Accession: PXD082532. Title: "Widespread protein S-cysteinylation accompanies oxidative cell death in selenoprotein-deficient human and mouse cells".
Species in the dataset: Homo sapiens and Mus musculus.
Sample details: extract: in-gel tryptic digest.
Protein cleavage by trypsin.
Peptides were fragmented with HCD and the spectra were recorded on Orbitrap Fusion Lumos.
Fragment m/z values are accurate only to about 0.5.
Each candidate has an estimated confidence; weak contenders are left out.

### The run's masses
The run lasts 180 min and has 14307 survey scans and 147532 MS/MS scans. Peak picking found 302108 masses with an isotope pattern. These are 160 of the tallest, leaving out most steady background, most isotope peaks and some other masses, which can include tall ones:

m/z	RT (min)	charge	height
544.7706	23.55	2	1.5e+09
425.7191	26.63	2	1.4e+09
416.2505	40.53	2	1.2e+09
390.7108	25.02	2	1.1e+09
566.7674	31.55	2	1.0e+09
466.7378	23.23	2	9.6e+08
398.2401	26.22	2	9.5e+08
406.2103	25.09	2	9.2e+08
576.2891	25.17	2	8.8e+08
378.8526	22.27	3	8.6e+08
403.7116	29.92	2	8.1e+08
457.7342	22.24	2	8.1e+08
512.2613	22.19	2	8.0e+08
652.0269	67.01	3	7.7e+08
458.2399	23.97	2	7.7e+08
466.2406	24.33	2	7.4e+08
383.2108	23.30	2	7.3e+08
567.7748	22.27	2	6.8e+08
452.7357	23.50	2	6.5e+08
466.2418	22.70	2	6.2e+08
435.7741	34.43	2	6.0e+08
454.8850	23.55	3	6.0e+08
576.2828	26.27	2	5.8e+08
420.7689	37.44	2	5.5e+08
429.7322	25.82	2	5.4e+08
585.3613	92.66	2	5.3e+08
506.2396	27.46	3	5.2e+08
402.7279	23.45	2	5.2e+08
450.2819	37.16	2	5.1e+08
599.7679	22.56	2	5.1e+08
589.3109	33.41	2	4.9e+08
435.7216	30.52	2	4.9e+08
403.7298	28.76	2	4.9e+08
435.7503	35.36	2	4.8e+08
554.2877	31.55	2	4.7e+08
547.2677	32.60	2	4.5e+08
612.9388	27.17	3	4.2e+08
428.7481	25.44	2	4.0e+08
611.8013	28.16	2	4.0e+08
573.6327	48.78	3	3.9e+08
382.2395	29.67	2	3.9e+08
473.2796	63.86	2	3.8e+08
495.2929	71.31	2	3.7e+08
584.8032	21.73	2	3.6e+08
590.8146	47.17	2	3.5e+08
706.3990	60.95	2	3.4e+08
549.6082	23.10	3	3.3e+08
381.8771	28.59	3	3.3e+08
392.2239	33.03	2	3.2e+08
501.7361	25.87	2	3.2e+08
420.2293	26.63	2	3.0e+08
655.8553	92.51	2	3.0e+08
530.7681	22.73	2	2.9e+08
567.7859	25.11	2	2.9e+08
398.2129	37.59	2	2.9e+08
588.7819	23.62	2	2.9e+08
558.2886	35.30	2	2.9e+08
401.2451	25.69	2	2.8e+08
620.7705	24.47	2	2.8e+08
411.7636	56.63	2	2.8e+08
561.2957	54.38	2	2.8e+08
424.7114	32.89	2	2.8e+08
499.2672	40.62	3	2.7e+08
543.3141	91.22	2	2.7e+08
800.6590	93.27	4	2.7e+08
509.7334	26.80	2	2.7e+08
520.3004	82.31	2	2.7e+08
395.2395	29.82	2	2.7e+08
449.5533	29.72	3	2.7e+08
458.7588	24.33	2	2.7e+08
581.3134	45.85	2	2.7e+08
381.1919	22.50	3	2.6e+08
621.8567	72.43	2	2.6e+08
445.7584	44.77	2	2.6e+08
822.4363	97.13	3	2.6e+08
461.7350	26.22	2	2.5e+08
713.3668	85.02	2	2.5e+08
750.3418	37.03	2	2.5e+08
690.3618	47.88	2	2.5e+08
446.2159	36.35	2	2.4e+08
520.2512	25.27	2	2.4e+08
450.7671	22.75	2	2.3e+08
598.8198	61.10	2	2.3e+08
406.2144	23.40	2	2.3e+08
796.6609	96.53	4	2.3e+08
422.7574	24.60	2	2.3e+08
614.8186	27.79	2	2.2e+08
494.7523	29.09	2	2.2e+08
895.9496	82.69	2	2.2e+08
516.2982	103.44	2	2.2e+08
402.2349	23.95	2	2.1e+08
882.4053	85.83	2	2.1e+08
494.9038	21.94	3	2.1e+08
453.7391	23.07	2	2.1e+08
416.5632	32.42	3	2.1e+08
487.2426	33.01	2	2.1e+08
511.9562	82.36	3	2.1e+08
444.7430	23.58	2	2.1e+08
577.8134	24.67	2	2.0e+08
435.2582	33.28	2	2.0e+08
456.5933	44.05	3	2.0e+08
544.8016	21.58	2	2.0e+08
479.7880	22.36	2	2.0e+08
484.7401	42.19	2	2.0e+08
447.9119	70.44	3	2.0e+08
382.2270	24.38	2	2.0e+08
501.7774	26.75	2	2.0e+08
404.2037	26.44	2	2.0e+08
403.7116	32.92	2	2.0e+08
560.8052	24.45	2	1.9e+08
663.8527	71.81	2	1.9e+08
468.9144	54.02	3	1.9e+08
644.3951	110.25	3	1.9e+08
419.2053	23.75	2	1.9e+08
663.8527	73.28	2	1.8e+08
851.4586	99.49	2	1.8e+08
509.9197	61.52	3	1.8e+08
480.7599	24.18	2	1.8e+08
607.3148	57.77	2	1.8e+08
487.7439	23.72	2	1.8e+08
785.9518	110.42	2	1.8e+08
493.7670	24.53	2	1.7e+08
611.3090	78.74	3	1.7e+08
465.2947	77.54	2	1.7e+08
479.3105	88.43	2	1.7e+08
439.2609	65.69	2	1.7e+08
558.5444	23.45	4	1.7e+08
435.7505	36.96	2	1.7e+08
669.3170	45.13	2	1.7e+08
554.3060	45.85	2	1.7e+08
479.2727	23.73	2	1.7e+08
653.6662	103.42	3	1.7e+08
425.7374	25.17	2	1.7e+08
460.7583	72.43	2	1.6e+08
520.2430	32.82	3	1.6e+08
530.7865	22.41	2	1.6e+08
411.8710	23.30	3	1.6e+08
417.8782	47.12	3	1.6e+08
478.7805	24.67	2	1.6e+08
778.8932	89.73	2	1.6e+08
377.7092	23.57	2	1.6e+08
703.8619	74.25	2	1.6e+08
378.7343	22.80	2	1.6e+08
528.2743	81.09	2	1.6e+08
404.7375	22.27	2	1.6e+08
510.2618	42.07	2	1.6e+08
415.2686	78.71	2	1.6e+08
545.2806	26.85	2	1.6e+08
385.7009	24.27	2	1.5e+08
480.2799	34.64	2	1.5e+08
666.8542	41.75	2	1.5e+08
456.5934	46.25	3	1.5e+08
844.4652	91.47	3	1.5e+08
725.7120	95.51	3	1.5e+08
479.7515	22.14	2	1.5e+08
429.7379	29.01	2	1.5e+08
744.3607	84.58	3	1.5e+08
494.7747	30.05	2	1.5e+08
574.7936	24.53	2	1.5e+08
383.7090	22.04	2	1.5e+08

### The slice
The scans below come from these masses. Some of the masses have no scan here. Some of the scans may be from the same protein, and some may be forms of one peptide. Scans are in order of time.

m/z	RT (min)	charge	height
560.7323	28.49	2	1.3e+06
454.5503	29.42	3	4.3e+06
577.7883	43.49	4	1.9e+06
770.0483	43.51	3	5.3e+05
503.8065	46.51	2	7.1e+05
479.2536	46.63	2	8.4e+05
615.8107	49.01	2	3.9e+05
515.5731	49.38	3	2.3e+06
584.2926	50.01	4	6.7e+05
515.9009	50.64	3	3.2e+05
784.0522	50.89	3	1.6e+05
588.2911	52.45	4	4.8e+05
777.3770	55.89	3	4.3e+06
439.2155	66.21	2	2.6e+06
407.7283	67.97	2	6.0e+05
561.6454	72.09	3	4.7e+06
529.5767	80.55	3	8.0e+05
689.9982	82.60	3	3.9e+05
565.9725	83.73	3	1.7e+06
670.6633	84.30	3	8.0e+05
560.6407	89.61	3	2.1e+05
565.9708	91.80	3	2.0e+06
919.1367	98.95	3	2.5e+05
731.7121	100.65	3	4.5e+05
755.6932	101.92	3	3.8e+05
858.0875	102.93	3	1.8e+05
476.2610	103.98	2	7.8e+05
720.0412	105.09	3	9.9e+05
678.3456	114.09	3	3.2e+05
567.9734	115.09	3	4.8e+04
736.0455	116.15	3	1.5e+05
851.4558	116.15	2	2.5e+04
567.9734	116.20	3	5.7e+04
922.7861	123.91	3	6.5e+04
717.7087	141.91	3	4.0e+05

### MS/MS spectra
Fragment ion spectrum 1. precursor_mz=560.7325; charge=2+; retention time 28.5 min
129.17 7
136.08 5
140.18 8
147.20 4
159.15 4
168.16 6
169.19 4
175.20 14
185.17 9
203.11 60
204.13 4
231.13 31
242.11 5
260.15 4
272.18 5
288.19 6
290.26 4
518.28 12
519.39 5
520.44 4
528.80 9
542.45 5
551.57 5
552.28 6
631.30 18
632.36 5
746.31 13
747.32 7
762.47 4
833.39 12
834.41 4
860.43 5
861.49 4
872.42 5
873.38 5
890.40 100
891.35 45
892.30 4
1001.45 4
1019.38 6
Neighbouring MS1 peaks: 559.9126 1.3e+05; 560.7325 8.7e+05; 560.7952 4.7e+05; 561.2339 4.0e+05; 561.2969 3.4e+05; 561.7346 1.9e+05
Interpreted peaks: y1 at 175.20, y2 at 290.26, y3 at 518.28, y4 at 631.30, y5 at 746.31, y6 at 833.39, y7 at 890.40, y8 at 1019.38, b2 at 231.13, b3 at 288.19, y2-H2O at 272.18, y7-H2O at 872.42, y8-H2O at 1001.45, a2 at 203.11, a3 at 260.15, y3 isotope at 519.39, y4 isotope at 632.36, y5 isotope at 747.32, y6 isotope at 834.41, y7 isotope at 891.35
Putative peptide: TEGSDLC(+125.05)DR
Posterior probability: 99%
Other possibilities: none

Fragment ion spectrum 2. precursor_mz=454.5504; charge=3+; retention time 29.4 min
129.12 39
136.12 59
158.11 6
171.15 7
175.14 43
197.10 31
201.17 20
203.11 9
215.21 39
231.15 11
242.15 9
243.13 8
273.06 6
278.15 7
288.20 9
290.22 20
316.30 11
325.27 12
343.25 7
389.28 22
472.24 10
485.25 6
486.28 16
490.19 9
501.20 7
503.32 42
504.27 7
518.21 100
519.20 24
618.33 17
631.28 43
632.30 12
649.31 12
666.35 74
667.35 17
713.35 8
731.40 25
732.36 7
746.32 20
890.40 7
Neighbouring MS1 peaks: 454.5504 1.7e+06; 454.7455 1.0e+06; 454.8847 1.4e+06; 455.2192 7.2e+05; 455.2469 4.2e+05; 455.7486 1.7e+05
Against scan 1, this peptide measures about 241.18 Da heavier. Recurring here: scan 1's y1, y2, y3, y4, y5 and y7. Shifted by that mass: that scan's b2 to 472.24 (b4 here).
Interpreted peaks: y1 at 175.14, y2 at 290.22, y3 at 518.21, y4 at 631.28, y4++ at 316.30, y5 at 746.32, y7 at 890.40, b2 at 242.15, b3 at 343.25, b4 at 472.24, b7 at 731.40, y1-NH3 at 158.11, y2-NH3 at 273.06, b3-H2O at 325.27, b7-H2O at 713.35, y3 isotope at 519.20, y4 isotope at 632.30, b7 isotope at 732.36
Putative peptide: LKTEGSDLC(+125.05)DR
Posterior probability: 99%
Other possibilities: none

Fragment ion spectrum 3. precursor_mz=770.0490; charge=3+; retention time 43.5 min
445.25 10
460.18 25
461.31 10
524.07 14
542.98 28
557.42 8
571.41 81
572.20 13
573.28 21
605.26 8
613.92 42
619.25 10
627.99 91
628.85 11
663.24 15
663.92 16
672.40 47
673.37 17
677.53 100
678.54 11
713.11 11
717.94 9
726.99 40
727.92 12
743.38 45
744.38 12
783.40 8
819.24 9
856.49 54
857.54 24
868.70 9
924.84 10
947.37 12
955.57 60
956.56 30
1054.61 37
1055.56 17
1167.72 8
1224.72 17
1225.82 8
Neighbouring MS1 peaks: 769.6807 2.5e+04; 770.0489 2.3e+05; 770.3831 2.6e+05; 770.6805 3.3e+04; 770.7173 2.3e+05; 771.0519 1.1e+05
Interpreted peaks: y4 at 460.18, y6 at 672.40, y7 at 743.38, y8 at 856.49, y9 at 955.57, y10 at 1054.61, y11 at 1167.72, y12 at 1224.72, y17++ at 868.70, b4 at 445.25, b5 at 573.28, b9 at 947.37, b10++ at 542.98, b11++ at 571.41, b12++ at 627.99, b13++ at 677.53, b14++ at 726.99, b15++ at 783.40, b16++ at 819.24, b18++ at 924.84, b14-H2O++ at 717.94, y4 isotope at 461.31, y6 isotope at 673.37, y7 isotope at 744.38, y8 isotope at 857.54, y9 isotope at 956.56, y10 isotope at 1055.56, y12 isotope at 1225.82
Putative peptide: SGYHQSASEHGLVVIAPDTSPR
Posterior probability: 99%
Other possibilities: none

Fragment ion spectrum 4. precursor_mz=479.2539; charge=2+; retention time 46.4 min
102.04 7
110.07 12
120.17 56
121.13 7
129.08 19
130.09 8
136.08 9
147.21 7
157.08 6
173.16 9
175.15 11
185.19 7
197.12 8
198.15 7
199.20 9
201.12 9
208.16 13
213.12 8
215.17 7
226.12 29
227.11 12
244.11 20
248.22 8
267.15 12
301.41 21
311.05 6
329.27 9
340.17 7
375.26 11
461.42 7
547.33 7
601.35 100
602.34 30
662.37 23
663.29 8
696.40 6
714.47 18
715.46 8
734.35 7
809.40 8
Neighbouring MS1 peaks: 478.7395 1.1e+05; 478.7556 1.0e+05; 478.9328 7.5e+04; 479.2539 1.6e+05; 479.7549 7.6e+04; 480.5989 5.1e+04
Interpreted peaks: y1 at 147.21, y6++ at 329.27, b6 at 601.35, y1-H2O at 129.08, y3-NH3 at 340.17, b2-H2O or y2-H2O at 226.12, y2 or b2 at 244.11, b3 or b6++ at 301.41, y7 or b7 at 714.47, b6 isotope at 602.34
Putative peptide: KDGDQGLPK
Posterior probability: 99%
Other possibilities: none

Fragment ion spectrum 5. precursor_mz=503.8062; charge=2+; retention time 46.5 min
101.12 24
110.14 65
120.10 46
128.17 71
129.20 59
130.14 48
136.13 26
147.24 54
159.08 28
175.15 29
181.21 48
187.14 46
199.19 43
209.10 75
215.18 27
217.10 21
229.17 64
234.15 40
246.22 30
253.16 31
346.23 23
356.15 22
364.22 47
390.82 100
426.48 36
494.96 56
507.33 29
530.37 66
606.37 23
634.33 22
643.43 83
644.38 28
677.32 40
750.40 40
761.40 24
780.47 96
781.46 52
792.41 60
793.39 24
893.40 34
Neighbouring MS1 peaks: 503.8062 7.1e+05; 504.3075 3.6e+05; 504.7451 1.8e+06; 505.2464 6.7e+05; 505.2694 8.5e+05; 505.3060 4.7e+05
Interpreted peaks: y1 at 147.24, y2 at 246.22, y5 at 530.37, y6 at 643.43, y7 at 780.47, y7++ at 390.82, y8++ at 426.48, b3 at 364.22, b7 at 761.40, y3-H2O at 356.15, b2-H2O at 209.10, b3-H2O at 346.23, a1 at 128.17, a2 at 199.19, p-H2O++ at 494.96, immonium H at 110.14, y6 isotope at 644.38, y7 isotope at 781.46
Putative peptide: (+42.01)-LAHLGVQVK
Posterior probability: 65%
Other possibilities: another sequence or form, 35%

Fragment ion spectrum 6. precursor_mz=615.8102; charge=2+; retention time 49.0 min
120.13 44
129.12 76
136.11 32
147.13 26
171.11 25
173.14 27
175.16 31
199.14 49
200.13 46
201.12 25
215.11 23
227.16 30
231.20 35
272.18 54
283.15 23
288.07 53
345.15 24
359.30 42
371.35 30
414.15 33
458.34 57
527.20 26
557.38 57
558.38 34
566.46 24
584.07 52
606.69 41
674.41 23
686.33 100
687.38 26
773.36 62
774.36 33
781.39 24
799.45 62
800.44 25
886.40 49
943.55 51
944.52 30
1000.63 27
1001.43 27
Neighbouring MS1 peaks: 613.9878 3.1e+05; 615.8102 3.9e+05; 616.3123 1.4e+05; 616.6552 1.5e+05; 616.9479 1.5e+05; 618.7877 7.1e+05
Interpreted peaks: y1 at 175.16, y2 at 272.18, y3 at 371.35, y4 at 458.34, y5 at 557.38, y6 at 686.33, y7 at 799.45, y8 at 886.40, y9 at 943.55, y10 at 1000.63, b2 at 231.20, b3 at 288.07, b4 at 345.15, b7 at 674.41, b8 at 773.36, y7-H2O at 781.39, b5-H2O at 414.15, b6-H2O at 527.20, p-H2O++ at 606.69, y6 isotope at 687.38, b8 isotope at 774.36, y7 isotope at 800.44, y9 isotope at 944.52
Putative peptide: (+42.01)-MGGGSIEVSVPR
Posterior probability: 85%
Other possibilities: another sequence or form, 15%

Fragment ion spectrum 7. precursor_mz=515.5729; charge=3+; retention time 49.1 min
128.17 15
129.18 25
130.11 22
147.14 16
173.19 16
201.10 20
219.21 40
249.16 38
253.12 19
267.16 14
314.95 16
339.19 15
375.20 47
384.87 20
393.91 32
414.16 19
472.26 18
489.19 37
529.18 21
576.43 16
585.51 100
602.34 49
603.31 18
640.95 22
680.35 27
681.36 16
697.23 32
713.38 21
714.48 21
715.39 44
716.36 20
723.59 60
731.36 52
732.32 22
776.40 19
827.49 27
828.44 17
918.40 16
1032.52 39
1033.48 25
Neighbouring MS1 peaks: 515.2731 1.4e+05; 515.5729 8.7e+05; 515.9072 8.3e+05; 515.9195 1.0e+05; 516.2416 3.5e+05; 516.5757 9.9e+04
Interpreted peaks: y1 at 147.14, y2 at 375.20, y3 at 489.19, y4 at 602.34, y5 at 731.36, y8 at 1032.52, y9++ at 585.51, y11++ at 723.59, b5++ at 314.95, b6 at 715.39, b9++ at 529.18, y1-H2O at 129.18, y5-H2O at 713.38, y9-H2O++ at 576.43, y10-H2O++ at 640.95, a2 at 219.21, b8++ or y3-NH3 at 472.26, y4 isotope at 603.31, b6 isotope at 716.36, y5 isotope at 732.32, y8 isotope at 1033.48
Putative peptide: VFEHDSVELNC(+125.05)K
Posterior probability: 99%
Other possibilities: none

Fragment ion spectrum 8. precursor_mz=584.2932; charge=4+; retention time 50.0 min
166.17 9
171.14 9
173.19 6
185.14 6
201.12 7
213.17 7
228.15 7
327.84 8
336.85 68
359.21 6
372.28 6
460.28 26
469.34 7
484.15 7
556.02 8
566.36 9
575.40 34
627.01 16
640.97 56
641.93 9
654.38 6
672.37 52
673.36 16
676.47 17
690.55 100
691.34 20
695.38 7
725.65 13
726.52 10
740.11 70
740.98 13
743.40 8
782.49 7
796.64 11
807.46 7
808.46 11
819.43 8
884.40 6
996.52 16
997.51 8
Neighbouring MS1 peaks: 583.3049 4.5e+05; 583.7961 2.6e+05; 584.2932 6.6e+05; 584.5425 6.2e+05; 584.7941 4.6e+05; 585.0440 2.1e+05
Compared with scan 3, the neutral mass is about 26.02 Da heavier. The peaks in common include scan 3's y4, y6 and y7. Shifted by that mass, divided by the ion's charge: scan 3's b10++ to 556.02, b12++ to 640.97, b13++ to 690.55, b14++ to 740.11, b15++ to 796.64.
Interpreted peaks: y3 at 359.21, y4 at 460.28, y5 at 575.40, y6 at 672.37, y6++ at 336.85, y7 at 743.40, y7++ at 372.28, b2 at 171.14, b10++ at 556.02, b12++ at 640.97, b13++ at 690.55, b14++ at 740.11, b15++ at 796.64, y6-H2O at 654.38, y6 isotope at 673.36
Putative peptide: (+26.02)-SGYHQSASEHGLVVIAPDTSPR
Posterior probability: 65%
Other possibilities: another sequence or form, 35%

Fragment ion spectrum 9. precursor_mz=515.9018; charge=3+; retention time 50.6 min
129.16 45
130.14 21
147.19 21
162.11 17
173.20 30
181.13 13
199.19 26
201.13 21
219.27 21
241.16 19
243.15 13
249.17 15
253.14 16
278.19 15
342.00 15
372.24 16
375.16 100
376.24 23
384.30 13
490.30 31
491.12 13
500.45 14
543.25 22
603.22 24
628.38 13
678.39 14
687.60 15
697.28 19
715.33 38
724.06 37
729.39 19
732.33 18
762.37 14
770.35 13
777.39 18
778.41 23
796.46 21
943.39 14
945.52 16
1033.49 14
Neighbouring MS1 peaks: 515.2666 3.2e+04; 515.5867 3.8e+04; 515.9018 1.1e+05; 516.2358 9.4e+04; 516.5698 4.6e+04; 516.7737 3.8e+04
Compared with scan 7, the neutral mass is about 0.99 Da heavier. The peaks in common include scan 7's b6, y1, y2 and y11++.
Interpreted peaks: y1 at 147.19, y2 at 375.16, y3 at 490.30, y4 at 603.22, y5 at 732.33, y8 at 1033.49, y11++ at 724.06, b5 at 628.38, b6 at 715.33, b8 at 943.39, y1-H2O at 129.16, b6-H2O at 697.28, a2 at 219.27, y3 isotope at 491.12
Putative peptide: VFEHDSVELN(+0.98)C(+125.05)K
Posterior probability: 99%
Other possibilities: none

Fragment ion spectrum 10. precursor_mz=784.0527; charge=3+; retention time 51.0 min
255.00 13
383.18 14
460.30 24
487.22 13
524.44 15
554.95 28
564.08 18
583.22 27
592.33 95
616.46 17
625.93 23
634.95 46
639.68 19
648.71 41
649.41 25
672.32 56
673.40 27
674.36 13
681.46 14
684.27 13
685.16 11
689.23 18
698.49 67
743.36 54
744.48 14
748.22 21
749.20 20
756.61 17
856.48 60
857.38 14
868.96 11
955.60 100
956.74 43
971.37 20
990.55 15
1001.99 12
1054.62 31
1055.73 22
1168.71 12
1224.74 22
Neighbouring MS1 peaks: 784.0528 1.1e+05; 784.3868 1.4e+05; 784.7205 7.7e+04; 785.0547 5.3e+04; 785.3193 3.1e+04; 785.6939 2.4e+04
Interpreted peaks: y4 at 460.30, y6 at 672.32, y7 at 743.36, y8 at 856.48, y9 at 955.60, y10 at 1054.62, y12 at 1224.74, y13++ at 681.46, b4 at 487.22, b10++ at 564.08, b11++ at 592.33, b12++ at 648.71, b13++ at 698.49, b14++ at 748.22, b6-H2O at 684.27, b9-H2O at 971.37, b11-H2O++ at 583.22, y6 isotope at 673.40, y7 isotope at 744.48, y8 isotope at 857.38, y9 isotope at 956.74, y10 isotope at 1055.73
Putative peptide: (+42.01)-SGYHQSASEHGLVVIAPDTSPR
Posterior probability: 35%
Other possibilities: another sequence or form, 65%

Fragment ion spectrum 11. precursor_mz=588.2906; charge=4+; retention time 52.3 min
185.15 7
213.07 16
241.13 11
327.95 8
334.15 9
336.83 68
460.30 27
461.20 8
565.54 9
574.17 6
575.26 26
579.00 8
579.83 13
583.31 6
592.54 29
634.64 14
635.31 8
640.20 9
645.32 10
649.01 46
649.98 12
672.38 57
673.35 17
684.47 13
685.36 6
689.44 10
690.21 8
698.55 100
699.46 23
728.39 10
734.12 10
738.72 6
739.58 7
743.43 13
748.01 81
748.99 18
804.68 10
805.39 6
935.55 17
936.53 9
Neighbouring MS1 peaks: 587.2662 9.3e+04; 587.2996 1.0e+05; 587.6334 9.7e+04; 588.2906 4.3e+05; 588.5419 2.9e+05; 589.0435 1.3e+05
Interpreted peaks: nothing assigned
Putative peptide: no confident match

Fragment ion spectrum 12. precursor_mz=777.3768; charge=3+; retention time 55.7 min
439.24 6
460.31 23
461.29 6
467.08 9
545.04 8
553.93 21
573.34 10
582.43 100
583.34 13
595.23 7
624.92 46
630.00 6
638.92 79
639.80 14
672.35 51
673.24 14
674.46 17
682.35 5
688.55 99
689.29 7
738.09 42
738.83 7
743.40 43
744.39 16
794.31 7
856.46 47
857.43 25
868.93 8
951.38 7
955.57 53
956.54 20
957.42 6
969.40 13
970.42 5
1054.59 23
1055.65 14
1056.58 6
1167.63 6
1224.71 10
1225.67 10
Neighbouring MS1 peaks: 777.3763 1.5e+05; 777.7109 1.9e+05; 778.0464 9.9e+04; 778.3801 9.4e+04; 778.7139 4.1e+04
Interpreted peaks: nothing assigned
Putative peptide: no peptide assigned

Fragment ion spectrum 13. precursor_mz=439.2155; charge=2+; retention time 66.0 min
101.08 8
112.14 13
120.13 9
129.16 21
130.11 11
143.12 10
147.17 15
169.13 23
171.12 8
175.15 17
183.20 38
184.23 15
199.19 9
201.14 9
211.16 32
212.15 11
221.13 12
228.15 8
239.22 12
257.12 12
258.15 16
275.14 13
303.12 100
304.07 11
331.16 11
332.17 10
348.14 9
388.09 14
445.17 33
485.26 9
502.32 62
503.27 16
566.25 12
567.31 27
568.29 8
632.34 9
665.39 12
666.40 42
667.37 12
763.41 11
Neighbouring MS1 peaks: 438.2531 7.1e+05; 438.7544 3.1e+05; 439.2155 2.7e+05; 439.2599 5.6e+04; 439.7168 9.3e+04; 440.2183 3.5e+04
Interpreted peaks: y1 at 147.17, y2 at 275.14, y3 at 388.09, y4 at 445.17, y5 at 502.32, y1-H2O at 129.16, y2-H2O at 257.12, y2-NH3 at 258.15, y5-NH3 at 485.26, y6-NH3 at 632.34, a1 at 201.14, a2 at 348.14, immonium F at 120.13, y5 isotope at 503.27
Putative peptide: C(+125.05)FGGLQK
Posterior probability: 99%
Other possibilities: none

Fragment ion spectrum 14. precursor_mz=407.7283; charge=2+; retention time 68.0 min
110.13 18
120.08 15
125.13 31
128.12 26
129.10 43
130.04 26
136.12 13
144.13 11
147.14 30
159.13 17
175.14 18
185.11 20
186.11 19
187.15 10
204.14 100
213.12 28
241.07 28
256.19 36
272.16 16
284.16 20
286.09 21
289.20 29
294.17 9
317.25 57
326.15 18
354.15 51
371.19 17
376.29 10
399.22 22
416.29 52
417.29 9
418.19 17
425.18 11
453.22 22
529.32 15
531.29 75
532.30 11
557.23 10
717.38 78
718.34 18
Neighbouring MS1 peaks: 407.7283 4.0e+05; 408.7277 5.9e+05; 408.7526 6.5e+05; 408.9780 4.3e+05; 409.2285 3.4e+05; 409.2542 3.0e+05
Interpreted peaks: y1 at 147.14, y2 at 204.14, y3 at 317.25, y4 at 416.29, y5 at 529.32, b2 at 286.09, b3 at 399.22, y1-H2O at 129.10, a3 at 371.19, y4 isotope at 417.29
Putative peptide: C(+125.05)GLVIGK
Posterior probability: 99%
Other possibilities: none

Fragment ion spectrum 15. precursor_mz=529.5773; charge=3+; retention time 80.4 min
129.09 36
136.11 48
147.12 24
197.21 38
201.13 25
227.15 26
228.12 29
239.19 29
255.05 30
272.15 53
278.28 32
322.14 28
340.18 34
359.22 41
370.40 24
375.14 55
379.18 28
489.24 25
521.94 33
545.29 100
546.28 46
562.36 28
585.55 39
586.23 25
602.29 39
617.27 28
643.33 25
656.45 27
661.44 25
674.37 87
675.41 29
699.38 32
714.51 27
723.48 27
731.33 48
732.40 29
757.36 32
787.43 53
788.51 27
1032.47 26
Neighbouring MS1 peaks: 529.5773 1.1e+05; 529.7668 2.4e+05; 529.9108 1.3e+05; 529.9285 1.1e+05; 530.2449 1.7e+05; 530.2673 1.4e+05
Against scan 7, this peptide measures about 42.01 Da heavier. Shared peaks include scan 7's y1, y2, y3, y4, y5, y8, y9++ and y11++. Shifted by that mass: scan 7's b6 to 757.36.
Interpreted peaks: y1 at 147.12, y2 at 375.14, y3 at 489.24, y4 at 602.29, y5 at 731.33, y8 at 1032.47, y9++ at 585.55, y11++ at 723.48, b4++ at 278.28, b6 at 757.36, b6++ at 379.18, y1-H2O at 129.09, b6-H2O++ at 370.40, y5 isotope at 732.40
Putative peptide: (+42.01)-VFEHDSVELNC(+125.05)K
Posterior probability: 85%
Other possibilities: another sequence or form, 15%

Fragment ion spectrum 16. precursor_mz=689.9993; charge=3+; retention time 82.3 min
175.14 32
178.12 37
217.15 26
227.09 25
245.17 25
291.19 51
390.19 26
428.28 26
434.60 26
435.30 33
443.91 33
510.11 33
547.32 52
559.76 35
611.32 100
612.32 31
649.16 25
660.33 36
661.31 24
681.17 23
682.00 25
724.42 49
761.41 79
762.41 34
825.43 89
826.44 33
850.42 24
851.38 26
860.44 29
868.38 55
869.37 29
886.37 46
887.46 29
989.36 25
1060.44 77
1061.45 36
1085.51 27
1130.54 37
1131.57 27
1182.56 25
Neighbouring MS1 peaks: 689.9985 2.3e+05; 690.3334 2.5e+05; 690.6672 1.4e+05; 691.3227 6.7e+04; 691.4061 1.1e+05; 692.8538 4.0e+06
Interpreted peaks: y1 at 175.14, y4 at 510.11, y5 at 611.32, y6 at 724.42, y7 at 825.43, y9 at 1085.51, y10 at 1182.56, b7 at 886.37, b7++ at 443.91, b9 at 1130.54, b7-H2O at 868.38, y5 isotope at 612.32, y7 isotope at 826.44, b7 isotope at 887.46, b9 isotope at 1131.57
Putative peptide: (+42.01)-VHYENNSPFLTITSM(+15.99)TR
Posterior probability: 75%
Other possibilities: another sequence or form, 25%

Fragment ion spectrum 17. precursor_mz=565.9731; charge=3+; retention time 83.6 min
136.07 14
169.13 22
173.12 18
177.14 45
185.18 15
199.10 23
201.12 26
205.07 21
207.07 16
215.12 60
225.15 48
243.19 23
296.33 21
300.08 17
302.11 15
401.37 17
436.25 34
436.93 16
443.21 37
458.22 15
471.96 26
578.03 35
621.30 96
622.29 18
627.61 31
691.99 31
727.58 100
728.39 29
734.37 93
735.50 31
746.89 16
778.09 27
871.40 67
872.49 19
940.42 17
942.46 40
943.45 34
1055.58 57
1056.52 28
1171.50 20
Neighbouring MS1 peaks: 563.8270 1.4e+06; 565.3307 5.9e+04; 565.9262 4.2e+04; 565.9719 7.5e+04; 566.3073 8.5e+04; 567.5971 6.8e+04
Interpreted peaks: y7 at 621.30, y8 at 734.37, y9 at 871.40, y9++ at 436.25, y10 at 942.46, y10++ at 471.96, y11 at 1055.58, y12++ at 578.03, y13++ at 627.61, y14++ at 691.99, y15++ at 727.58, y16++ at 778.09, b2 at 243.19, b4 at 443.21, b2-H2O at 225.15, a2 at 215.12, y7 isotope at 622.29, y8 isotope at 735.50, y9 isotope at 872.49, y11 isotope at 1056.52
Putative peptide: (+42.01)-VTAEVVLAHLGGGSTSR
Posterior probability: 75%
Other possibilities: another sequence or form, 25%

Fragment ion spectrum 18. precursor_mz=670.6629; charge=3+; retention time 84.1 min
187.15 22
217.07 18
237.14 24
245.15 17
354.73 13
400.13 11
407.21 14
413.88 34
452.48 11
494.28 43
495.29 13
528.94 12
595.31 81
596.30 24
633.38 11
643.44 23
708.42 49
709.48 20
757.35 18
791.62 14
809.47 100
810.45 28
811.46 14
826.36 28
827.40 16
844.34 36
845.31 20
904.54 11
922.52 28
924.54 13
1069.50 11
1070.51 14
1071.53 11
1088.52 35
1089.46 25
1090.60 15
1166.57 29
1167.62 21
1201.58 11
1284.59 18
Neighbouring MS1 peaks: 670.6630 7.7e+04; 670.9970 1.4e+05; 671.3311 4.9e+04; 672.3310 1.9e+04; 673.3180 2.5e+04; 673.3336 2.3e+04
Interpreted peaks: y3 at 407.21, y4 at 494.28, y5 at 595.31, y6 at 708.42, y6++ at 354.73, y7 at 809.47, y8 at 922.52, y9 at 1069.50, y10 at 1166.57, b2 at 237.14, b3 at 400.13, b6 at 757.35, b7 at 844.34, b9 at 1088.52, b10 at 1201.58, y8-H2O at 904.54, b7-H2O at 826.36, b7-H2O++ at 413.88, b9-H2O at 1070.51, b11-H2O at 1284.59, y4 isotope at 495.29, y5 isotope at 596.30, y6 isotope at 709.48, y7 isotope at 810.45, b7 isotope at 845.31, b9-H2O isotope at 1071.53, b9 isotope at 1089.46, y10 isotope at 1167.62
Putative peptide: VHYENNSPFLTITSMTR
Posterior probability: 99%
Other possibilities: none

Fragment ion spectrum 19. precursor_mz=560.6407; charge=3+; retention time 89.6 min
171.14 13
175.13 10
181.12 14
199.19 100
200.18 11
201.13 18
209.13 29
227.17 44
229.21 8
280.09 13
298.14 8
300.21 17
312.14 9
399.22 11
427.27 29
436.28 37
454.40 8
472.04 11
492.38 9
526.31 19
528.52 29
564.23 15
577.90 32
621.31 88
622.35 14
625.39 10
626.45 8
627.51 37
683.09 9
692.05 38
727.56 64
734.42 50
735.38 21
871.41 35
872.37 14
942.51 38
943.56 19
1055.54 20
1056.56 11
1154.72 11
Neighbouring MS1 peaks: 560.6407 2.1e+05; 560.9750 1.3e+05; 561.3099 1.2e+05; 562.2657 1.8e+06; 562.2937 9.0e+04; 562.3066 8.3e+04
Interpreted peaks: y1 at 175.13, y6 at 564.23, y7 at 621.31, y8 at 734.42, y9 at 871.41, y9++ at 436.28, y10 at 942.51, y10++ at 472.04, y11 at 1055.54, y11++ at 528.52, y12 at 1154.72, y12++ at 577.90, y13++ at 627.51, y14++ at 692.05, y15++ at 727.56, b2 at 227.17, b3 at 298.14, b4 at 427.27, b5 at 526.31, b6 at 625.39, y14-H2O++ at 683.09, b2-H2O at 209.13, b3-H2O at 280.09, a2 at 199.19, a4 at 399.22, y7 isotope at 622.35, y8 isotope at 735.38, y9 isotope at 872.37, y10 isotope at 943.56, y11 isotope at 1056.56
Putative peptide: (+26.02)-VTAEVVLAHLGGGSTSR
Posterior probability: 75%
Other possibilities: another sequence or form, 25%

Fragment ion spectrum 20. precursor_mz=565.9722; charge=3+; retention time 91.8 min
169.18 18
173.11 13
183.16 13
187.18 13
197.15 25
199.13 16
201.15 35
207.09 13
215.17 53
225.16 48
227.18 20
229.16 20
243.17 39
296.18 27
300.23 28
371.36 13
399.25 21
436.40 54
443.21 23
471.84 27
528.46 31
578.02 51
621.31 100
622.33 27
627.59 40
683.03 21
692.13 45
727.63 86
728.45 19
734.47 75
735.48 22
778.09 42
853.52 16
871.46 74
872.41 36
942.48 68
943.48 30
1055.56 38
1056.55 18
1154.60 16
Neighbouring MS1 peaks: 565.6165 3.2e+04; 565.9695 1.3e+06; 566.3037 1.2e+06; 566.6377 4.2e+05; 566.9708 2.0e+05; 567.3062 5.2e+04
Interpreted peaks: y7 at 621.31, y8 at 734.47, y9 at 871.46, y9++ at 436.40, y10 at 942.48, y10++ at 471.84, y11 at 1055.56, y11++ at 528.46, y12 at 1154.60, y12++ at 578.02, y13++ at 627.59, y14++ at 692.13, y15++ at 727.63, y16++ at 778.09, b2 at 243.17, b4 at 443.21, y14-H2O++ at 683.03, b2-H2O at 225.16, b3-H2O at 296.18, a2 at 215.17, y7 isotope at 622.33, y8 isotope at 735.48, y9 isotope at 872.41, y10 isotope at 943.48, y11 isotope at 1056.55
Putative peptide: (+42.01)-VTAEVVLAHLGGGSTSR
Posterior probability: 70%
Other possibilities: another sequence or form, 30%

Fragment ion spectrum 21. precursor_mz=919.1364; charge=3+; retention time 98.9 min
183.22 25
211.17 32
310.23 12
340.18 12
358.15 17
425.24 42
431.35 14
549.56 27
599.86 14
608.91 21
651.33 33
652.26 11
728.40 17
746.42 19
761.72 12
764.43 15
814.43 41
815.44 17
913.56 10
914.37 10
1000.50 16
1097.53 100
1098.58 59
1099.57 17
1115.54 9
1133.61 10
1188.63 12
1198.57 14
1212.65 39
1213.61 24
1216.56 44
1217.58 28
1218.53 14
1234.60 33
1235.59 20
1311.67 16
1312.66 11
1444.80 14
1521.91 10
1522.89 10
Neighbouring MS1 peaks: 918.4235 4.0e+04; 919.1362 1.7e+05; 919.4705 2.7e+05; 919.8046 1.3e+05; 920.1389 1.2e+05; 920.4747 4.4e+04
Interpreted peaks: nothing assigned
Putative peptide: unknown

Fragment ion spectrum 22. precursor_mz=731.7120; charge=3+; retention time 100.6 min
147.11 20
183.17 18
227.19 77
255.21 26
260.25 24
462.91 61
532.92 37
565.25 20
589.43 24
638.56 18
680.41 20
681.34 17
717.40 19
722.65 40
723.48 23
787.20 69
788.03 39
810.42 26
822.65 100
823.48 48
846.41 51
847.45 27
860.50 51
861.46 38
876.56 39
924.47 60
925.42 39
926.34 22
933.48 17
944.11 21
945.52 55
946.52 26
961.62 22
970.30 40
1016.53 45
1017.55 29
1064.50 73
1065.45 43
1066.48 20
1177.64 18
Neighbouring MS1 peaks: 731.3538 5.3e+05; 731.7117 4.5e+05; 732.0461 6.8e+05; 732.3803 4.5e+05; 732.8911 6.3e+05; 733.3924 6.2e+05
Interpreted peaks: y1 at 147.11, y2 at 260.25, y6 at 717.40, y7 at 846.41, y8 at 945.52, y9 at 1016.53, y17++ at 970.30, b2 at 255.21, b9 at 1064.50, b9++ at 532.92, b10 at 1177.64, b10++ at 589.43, b15++ at 860.50, b8-NH3 at 933.48, a2 at 227.19, y10++ or y15-H2O+++ at 565.25, y7 isotope at 847.45, y8 isotope at 946.52, y9 isotope at 1017.55, b9 isotope at 1065.45
Putative peptide: (+42.01)-VIEVSHWGNIAVEENVDLK
Posterior probability: 70%
Other possibilities: another sequence or form, 30%

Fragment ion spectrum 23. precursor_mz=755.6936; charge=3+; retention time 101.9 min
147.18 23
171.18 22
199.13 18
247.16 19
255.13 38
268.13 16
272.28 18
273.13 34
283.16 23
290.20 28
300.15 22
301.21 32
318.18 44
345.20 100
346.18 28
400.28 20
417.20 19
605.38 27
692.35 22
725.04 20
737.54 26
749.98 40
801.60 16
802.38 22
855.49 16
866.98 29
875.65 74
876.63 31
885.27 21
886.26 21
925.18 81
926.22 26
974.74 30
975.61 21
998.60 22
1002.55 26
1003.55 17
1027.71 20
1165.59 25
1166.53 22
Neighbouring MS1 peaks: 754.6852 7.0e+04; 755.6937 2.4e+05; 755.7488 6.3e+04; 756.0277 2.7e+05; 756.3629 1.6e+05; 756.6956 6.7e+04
Interpreted peaks: y1 at 147.18, y3 at 345.20, y4++ at 255.13, y5 at 605.38, y6 at 692.35, y7 at 855.49, y8 at 1002.55, y9 at 1165.59, y12++ at 737.54, y14++ at 875.65, y15++ at 925.18, y16++ at 974.74, b1 at 171.18, b2 at 318.18, b3 at 417.20, b2-H2O at 300.15, b2-NH3 at 301.21, b3-NH3 at 400.28, a2 at 290.20, p-H2O+++ at 749.98, y8 isotope at 1003.55, y9 isotope at 1166.53
Putative peptide: (+42.01)-QFVVFEGNHYFYSPYPTK
Posterior probability: 85%
Other possibilities: another sequence or form, 15%

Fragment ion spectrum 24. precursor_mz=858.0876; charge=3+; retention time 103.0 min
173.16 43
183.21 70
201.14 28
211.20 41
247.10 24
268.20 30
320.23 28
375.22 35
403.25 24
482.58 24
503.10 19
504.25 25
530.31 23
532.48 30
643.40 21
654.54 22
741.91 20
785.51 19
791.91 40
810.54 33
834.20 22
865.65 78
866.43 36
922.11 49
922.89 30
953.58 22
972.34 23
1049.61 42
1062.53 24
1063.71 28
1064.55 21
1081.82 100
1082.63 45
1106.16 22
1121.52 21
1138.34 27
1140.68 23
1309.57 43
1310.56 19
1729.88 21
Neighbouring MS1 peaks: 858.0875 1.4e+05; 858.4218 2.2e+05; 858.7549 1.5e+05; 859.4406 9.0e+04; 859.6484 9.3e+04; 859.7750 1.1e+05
Interpreted peaks: y2 at 375.22, y3 at 504.25, y9 at 1309.57, y13 at 1729.88, y13++ at 865.65, y14++ at 922.11, y17++ at 1081.82, y18++ at 1138.34, b2 at 201.14, y7-NH3 at 1062.53, b2-H2O at 183.21, a2 at 173.16, y5-H2O or y19-H2O+++ at 785.51, y9 isotope at 1310.56
Putative peptide: VTPLGYVLPSHVTEEM(+15.99)LWEC(+125.05)K
Posterior probability: 90%
Other possibilities: none

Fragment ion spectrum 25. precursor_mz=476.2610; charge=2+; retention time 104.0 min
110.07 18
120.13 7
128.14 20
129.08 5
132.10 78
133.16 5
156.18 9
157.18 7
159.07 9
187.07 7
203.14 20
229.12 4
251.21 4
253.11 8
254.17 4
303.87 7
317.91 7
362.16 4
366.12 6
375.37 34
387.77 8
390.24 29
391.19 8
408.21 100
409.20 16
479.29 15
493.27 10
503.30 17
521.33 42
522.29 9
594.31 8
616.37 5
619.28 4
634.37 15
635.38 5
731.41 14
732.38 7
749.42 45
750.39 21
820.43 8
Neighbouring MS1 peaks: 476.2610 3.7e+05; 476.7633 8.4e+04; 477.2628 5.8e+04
Interpreted peaks: y1 at 132.10, y2 at 203.14, b1 at 156.18, b3 at 408.21, b4 at 521.33, b5 at 634.37, b6 at 749.42, b6++ at 375.37, b7 at 820.43, b2-H2O at 253.11, b3-H2O at 390.24, b4-H2O at 503.30, b5-H2O at 616.37, b6-H2O at 731.41, a1 at 128.14, a4 at 493.27, immonium H at 110.07, b3-H2O isotope at 391.19, b3 isotope at 409.20, b4 isotope at 522.29, b5 isotope at 635.38, b6 isotope at 750.39
Putative peptide: (+42.01)-IDHILDAL
Posterior probability: 70%
Other possibilities: another sequence or form, 30%

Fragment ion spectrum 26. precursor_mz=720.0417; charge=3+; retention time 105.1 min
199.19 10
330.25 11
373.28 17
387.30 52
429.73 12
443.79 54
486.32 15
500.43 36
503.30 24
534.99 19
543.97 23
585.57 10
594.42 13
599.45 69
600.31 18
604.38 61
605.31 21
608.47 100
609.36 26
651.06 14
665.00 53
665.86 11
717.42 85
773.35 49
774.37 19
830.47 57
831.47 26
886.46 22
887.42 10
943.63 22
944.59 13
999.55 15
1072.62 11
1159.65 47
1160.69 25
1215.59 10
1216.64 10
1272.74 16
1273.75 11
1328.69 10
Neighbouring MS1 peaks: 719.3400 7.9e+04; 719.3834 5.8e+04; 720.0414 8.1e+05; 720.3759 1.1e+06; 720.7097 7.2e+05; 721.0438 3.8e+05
Interpreted peaks: y4 at 503.30, y5 at 604.38, y6 at 717.42, y7 at 830.47, y8 at 943.63, y9 at 1072.62, y10 at 1159.65, y11 at 1272.74, b6 at 773.35, b6++ at 387.30, b7 at 886.46, b8 at 999.55, b8++ at 500.43, b9++ at 543.97, b10 at 1215.59, b10++ at 608.47, b11 at 1328.69, b11++ at 665.00, y4-NH3 at 486.32, b9-H2O++ at 534.99, b10-H2O++ at 599.45, b7++ or b11+++ at 443.79, y5 isotope at 605.31, b6 isotope at 774.37, y7 isotope at 831.47, b7 isotope at 887.42, y8 isotope at 944.59, y10 isotope at 1160.69, y11 isotope at 1273.75
Putative peptide: C(+125.05)QHAAHIISELILTAQER
Posterior probability: 99%
Other possibilities: none

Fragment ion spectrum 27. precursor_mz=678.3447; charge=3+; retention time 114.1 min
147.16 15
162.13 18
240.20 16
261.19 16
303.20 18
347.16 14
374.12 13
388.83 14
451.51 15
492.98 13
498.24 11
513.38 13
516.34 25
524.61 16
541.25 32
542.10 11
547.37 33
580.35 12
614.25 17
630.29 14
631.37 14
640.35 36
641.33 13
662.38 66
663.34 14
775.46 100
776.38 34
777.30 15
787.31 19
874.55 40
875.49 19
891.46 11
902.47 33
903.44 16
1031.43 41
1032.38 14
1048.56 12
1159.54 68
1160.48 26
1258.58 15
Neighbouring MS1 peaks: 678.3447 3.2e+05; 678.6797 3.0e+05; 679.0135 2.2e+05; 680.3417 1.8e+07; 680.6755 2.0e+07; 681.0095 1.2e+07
Interpreted peaks: y1 at 147.16, y3 at 347.16, y5 at 547.37, y6 at 662.38, y7 at 775.46, y8 at 874.55, b4 at 541.25, b5 at 640.35, b7 at 902.47, b8 at 1031.43, b8++ at 516.34, b9 at 1159.54, b9++ at 580.35, b10 at 1258.58, b10++ at 630.29, y9-H2O++ at 492.98, a1 at 162.13, a2 at 261.19, b6 or b13++ at 787.31, b4 isotope at 542.10, b5 isotope at 641.33, y6 isotope at 663.34, y7 isotope at 776.38, y8 isotope at 875.49, b7 isotope at 903.44, b8 isotope at 1032.38, b9 isotope at 1160.48
Putative peptide: (+42.01)-FVDHVFDEQVIDSLTVK
Posterior probability: 55%
Other possibilities: another sequence or form, 45%

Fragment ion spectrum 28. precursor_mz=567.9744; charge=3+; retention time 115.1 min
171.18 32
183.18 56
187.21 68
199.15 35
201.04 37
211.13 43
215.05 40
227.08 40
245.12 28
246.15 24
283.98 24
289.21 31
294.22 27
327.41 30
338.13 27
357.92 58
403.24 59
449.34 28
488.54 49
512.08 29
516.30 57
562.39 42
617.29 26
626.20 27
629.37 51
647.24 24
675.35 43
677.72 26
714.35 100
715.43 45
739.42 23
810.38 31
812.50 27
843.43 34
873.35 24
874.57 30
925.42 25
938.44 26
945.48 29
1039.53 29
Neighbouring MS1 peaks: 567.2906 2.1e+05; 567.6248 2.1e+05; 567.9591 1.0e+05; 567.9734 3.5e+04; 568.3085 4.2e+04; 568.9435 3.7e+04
Interpreted peaks: y2 at 246.15, y4++ at 245.12, y5 at 617.29, y6 at 714.35, y6++ at 357.92, y7 at 843.43, b2 at 215.05, b4 at 449.34, b6 at 675.35, a2 at 187.21, y6 isotope at 715.43
Putative peptide: (+42.01)-ATSFLLALEPELEAR
Posterior probability: 90%
Other possibilities: none

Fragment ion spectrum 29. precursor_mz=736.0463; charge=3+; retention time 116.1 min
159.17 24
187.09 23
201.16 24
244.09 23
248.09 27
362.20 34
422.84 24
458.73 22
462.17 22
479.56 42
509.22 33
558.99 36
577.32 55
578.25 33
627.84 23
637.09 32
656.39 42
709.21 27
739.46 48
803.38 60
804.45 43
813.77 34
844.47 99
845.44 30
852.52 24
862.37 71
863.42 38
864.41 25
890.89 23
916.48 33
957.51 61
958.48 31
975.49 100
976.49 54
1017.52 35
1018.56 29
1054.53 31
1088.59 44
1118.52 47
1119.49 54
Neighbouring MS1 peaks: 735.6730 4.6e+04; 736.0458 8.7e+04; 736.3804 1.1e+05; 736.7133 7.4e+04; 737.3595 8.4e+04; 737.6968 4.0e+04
Interpreted peaks: y2 at 248.09, y3 at 362.20, y4 at 509.22, y5 at 656.39, y6 at 803.38, y7 at 916.48, y7++ at 458.73, y8 at 1017.52, y9 at 1118.52, b6 at 577.32, b9 at 862.37, b10 at 975.49, b11 at 1088.59, b9-H2O++ at 422.84, a5 at 462.17, b9 isotope at 863.42, b10 isotope at 976.49
Putative peptide: (-17.03)-QLGAHSPSTLLTTLM(+15.99)FFNTK
Posterior probability: 99%
Other possibilities: none

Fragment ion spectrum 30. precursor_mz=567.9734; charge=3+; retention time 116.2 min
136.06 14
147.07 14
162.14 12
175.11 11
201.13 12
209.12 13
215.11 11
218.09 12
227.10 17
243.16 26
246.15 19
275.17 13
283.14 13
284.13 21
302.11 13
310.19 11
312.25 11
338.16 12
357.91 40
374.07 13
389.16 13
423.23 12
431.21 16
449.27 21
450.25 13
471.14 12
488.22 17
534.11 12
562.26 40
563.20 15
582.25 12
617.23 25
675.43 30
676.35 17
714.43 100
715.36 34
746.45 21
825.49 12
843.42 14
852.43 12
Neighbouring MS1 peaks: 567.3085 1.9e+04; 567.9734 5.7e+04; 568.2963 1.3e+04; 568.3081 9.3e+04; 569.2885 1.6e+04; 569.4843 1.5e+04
Same precursor as scan 28. Shared peaks include scan 28's b2, b4, b6, y2, y5, y6, y6++ and y7.
Interpreted peaks: y1 at 175.11, y2 at 246.15, y4 at 488.22, y5 at 617.23, y6 at 714.43, y6++ at 357.91, y7 at 843.42, b2 at 215.11, b3 at 302.11, b4 at 449.27, b6 at 675.43, b7 at 746.45, b3-H2O at 284.13, b4-H2O at 431.21, b6 isotope at 676.35, y6 isotope at 715.36
Putative peptide: (+42.01)-ATSFLLALEPELEAR
Posterior probability: 90%
Other possibilities: none

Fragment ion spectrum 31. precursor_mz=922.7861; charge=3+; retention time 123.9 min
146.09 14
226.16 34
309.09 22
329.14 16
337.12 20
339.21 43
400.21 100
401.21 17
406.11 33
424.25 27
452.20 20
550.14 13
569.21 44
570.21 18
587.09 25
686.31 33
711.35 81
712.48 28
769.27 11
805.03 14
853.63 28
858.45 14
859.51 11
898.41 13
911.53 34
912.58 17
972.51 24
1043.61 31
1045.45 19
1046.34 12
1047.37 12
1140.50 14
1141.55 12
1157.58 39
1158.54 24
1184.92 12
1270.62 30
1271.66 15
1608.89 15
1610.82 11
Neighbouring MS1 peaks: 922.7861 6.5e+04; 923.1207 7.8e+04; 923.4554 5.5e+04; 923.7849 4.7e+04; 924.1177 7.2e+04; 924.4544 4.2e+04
Interpreted peaks: y3 at 400.21, y6 at 711.35, y7 at 858.45, y8 at 972.51, y9 at 1043.61, y10 at 1157.58, y11 at 1270.62, y14 at 1608.89, y14++ at 805.03, b2 at 337.12, b3 at 424.25, b4 at 587.09, b5 at 686.31, b8 at 1045.45, b3-H2O at 406.11, b4-H2O at 569.21, b6-H2O at 769.27, b9-H2O at 1140.50, b14-H2O++ at 853.63, a1 at 146.09, a2 at 309.09, b7-H2O or b15++ at 898.41, y3 isotope at 401.21, b4-H2O isotope at 570.21, y6 isotope at 712.48, b8 isotope at 1046.34, b9-H2O isotope at 1141.55, y11 isotope at 1271.66
Putative peptide: (+26.02)-M(+15.99)YSYVTEELPQLINANFPVDPQR
Posterior probability: 80%
Other possibilities: another sequence or form, 20%

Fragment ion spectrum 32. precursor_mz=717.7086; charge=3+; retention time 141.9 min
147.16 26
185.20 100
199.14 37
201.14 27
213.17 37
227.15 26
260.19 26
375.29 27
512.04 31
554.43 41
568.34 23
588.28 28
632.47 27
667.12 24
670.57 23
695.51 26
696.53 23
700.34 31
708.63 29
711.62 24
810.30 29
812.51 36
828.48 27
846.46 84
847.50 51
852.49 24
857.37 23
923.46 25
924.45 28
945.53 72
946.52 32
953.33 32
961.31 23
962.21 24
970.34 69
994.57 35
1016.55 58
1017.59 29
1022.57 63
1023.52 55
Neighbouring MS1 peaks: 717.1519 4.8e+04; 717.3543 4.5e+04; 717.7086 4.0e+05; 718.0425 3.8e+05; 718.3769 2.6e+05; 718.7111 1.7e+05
Interpreted peaks: y1 at 147.16, y2 at 260.19, y3 at 375.29, y5 at 588.28, y7 at 846.46, y8 at 945.53, y9 at 1016.55, y14++ at 812.51, y17++ at 970.34, b2 at 213.17, b9 at 1022.57, b9++ at 512.04, b10++ at 568.34, y7-H2O at 828.48, a2 at 185.20, y7 isotope at 847.50, y9 isotope at 1017.59
Putative peptide: VIEVSHWGNIAVEENVDLK
Posterior probability: 99%
Other possibilities: none

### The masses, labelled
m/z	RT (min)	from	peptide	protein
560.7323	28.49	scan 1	TEGSDLC(+125.05)DR	RPN1
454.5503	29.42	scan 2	LKTEGSDLC(+125.05)DR	RPN1
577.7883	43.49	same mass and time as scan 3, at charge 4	SGYHQSASEHGLVVIAPDTSPR	ESD
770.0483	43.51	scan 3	SGYHQSASEHGLVVIAPDTSPR	ESD
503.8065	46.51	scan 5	(+42.01)-LAHLGVQVK (uncertain)	RPN1, if the peptide is right
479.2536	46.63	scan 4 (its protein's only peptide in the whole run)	KDGDQGLPK	FASTKD3 (rests on one peptide)
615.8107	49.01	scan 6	(+42.01)-MGGGSIEVSVPR	FUBP3
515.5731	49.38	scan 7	VFEHDSVELNC(+125.05)K	ESD
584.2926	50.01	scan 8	(+26.02)-SGYHQSASEHGLVVIAPDTSPR (uncertain)	ESD, if the peptide is right
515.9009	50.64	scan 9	VFEHDSVELN(+0.98)C(+125.05)K	ESD
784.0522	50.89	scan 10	(+42.01)-SGYHQSASEHGLVVIAPDTSPR (only a guess)	ESD, if the peptide is right
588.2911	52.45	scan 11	not assigned	-
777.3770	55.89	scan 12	not assigned	-
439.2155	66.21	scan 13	C(+125.05)FGGLQK	ESD
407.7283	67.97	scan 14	C(+125.05)GLVIGK	FUBP3
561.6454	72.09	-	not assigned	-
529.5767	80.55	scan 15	(+42.01)-VFEHDSVELNC(+125.05)K	ESD
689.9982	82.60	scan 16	(+42.01)-VHYENNSPFLTITSM(+15.99)TR (uncertain)	RPN1, if the peptide is right
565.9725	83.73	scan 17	(+42.01)-VTAEVVLAHLGGGSTSR (uncertain)	RPN1, if the peptide is right
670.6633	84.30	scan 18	VHYENNSPFLTITSMTR	RPN1
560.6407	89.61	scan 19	(+26.02)-VTAEVVLAHLGGGSTSR (uncertain)	RPN1, if the peptide is right
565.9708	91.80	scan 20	(+42.01)-VTAEVVLAHLGGGSTSR (uncertain)	RPN1, if the peptide is right
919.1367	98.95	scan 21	not assigned	-
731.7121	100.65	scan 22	(+42.01)-VIEVSHWGNIAVEENVDLK (uncertain)	RPN1, if the peptide is right
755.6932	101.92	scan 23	(+42.01)-QFVVFEGNHYFYSPYPTK	RPN1
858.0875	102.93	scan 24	VTPLGYVLPSHVTEEM(+15.99)LWEC(+125.05)K	QRICH1
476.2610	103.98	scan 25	(+42.01)-IDHILDAL (uncertain)	RPN1, if the peptide is right
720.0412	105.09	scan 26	C(+125.05)QHAAHIISELILTAQER	FUBP3
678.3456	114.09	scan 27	(+42.01)-FVDHVFDEQVIDSLTVK (uncertain)	RPN1, if the peptide is right
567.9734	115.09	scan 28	(+42.01)-ATSFLLALEPELEAR	RPN1
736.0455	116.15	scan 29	(-17.03)-QLGAHSPSTLLTTLM(+15.99)FFNTK	QRICH1
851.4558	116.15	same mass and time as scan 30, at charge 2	(+42.01)-ATSFLLALEPELEAR	RPN1
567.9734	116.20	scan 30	(+42.01)-ATSFLLALEPELEAR	RPN1
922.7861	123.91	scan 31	(+26.02)-M(+15.99)YSYVTEELPQLINANFPVDPQR (uncertain)	ESD, if the peptide is right
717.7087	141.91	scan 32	VIEVSHWGNIAVEENVDLK	RPN1

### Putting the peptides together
- Scans 1, 2, 18, 23, 28, 30 and 32: 6 peptides of Dolichyl-diphosphooligosaccharide--protein glycosyltransferase subunit 1 (RPN1, P04843, Homo sapiens). These scans cover residues 66-80, 152-169, 216-251 and 537-547 of its 607 residues. Scans 5, 16, 17, 19, 20, 22, 25 and 27 may belong here too.
- Scans 3, 7, 9, 13 and 15: 3 peptides of S-formylglutathione hydrolase (ESD, P10768, Homo sapiens). These scans cover residues 11-29 and 65-86 of its 282 residues. Scans 8, 10 and 31 may belong here too.
- Scans 6, 14 and 26: 3 peptides of Far upstream element-binding protein 3 (FUBP3, Q96I24, Homo sapiens). These scans cover residues 251-262, 310-327 and 366-372 of its 572 residues.
- Scans 24 and 29: 2 peptides of Transcriptional regulator QRICH1 (QRICH1, Q2TAL8, Homo sapiens). These scans cover residues 592-632 of its 776 residues.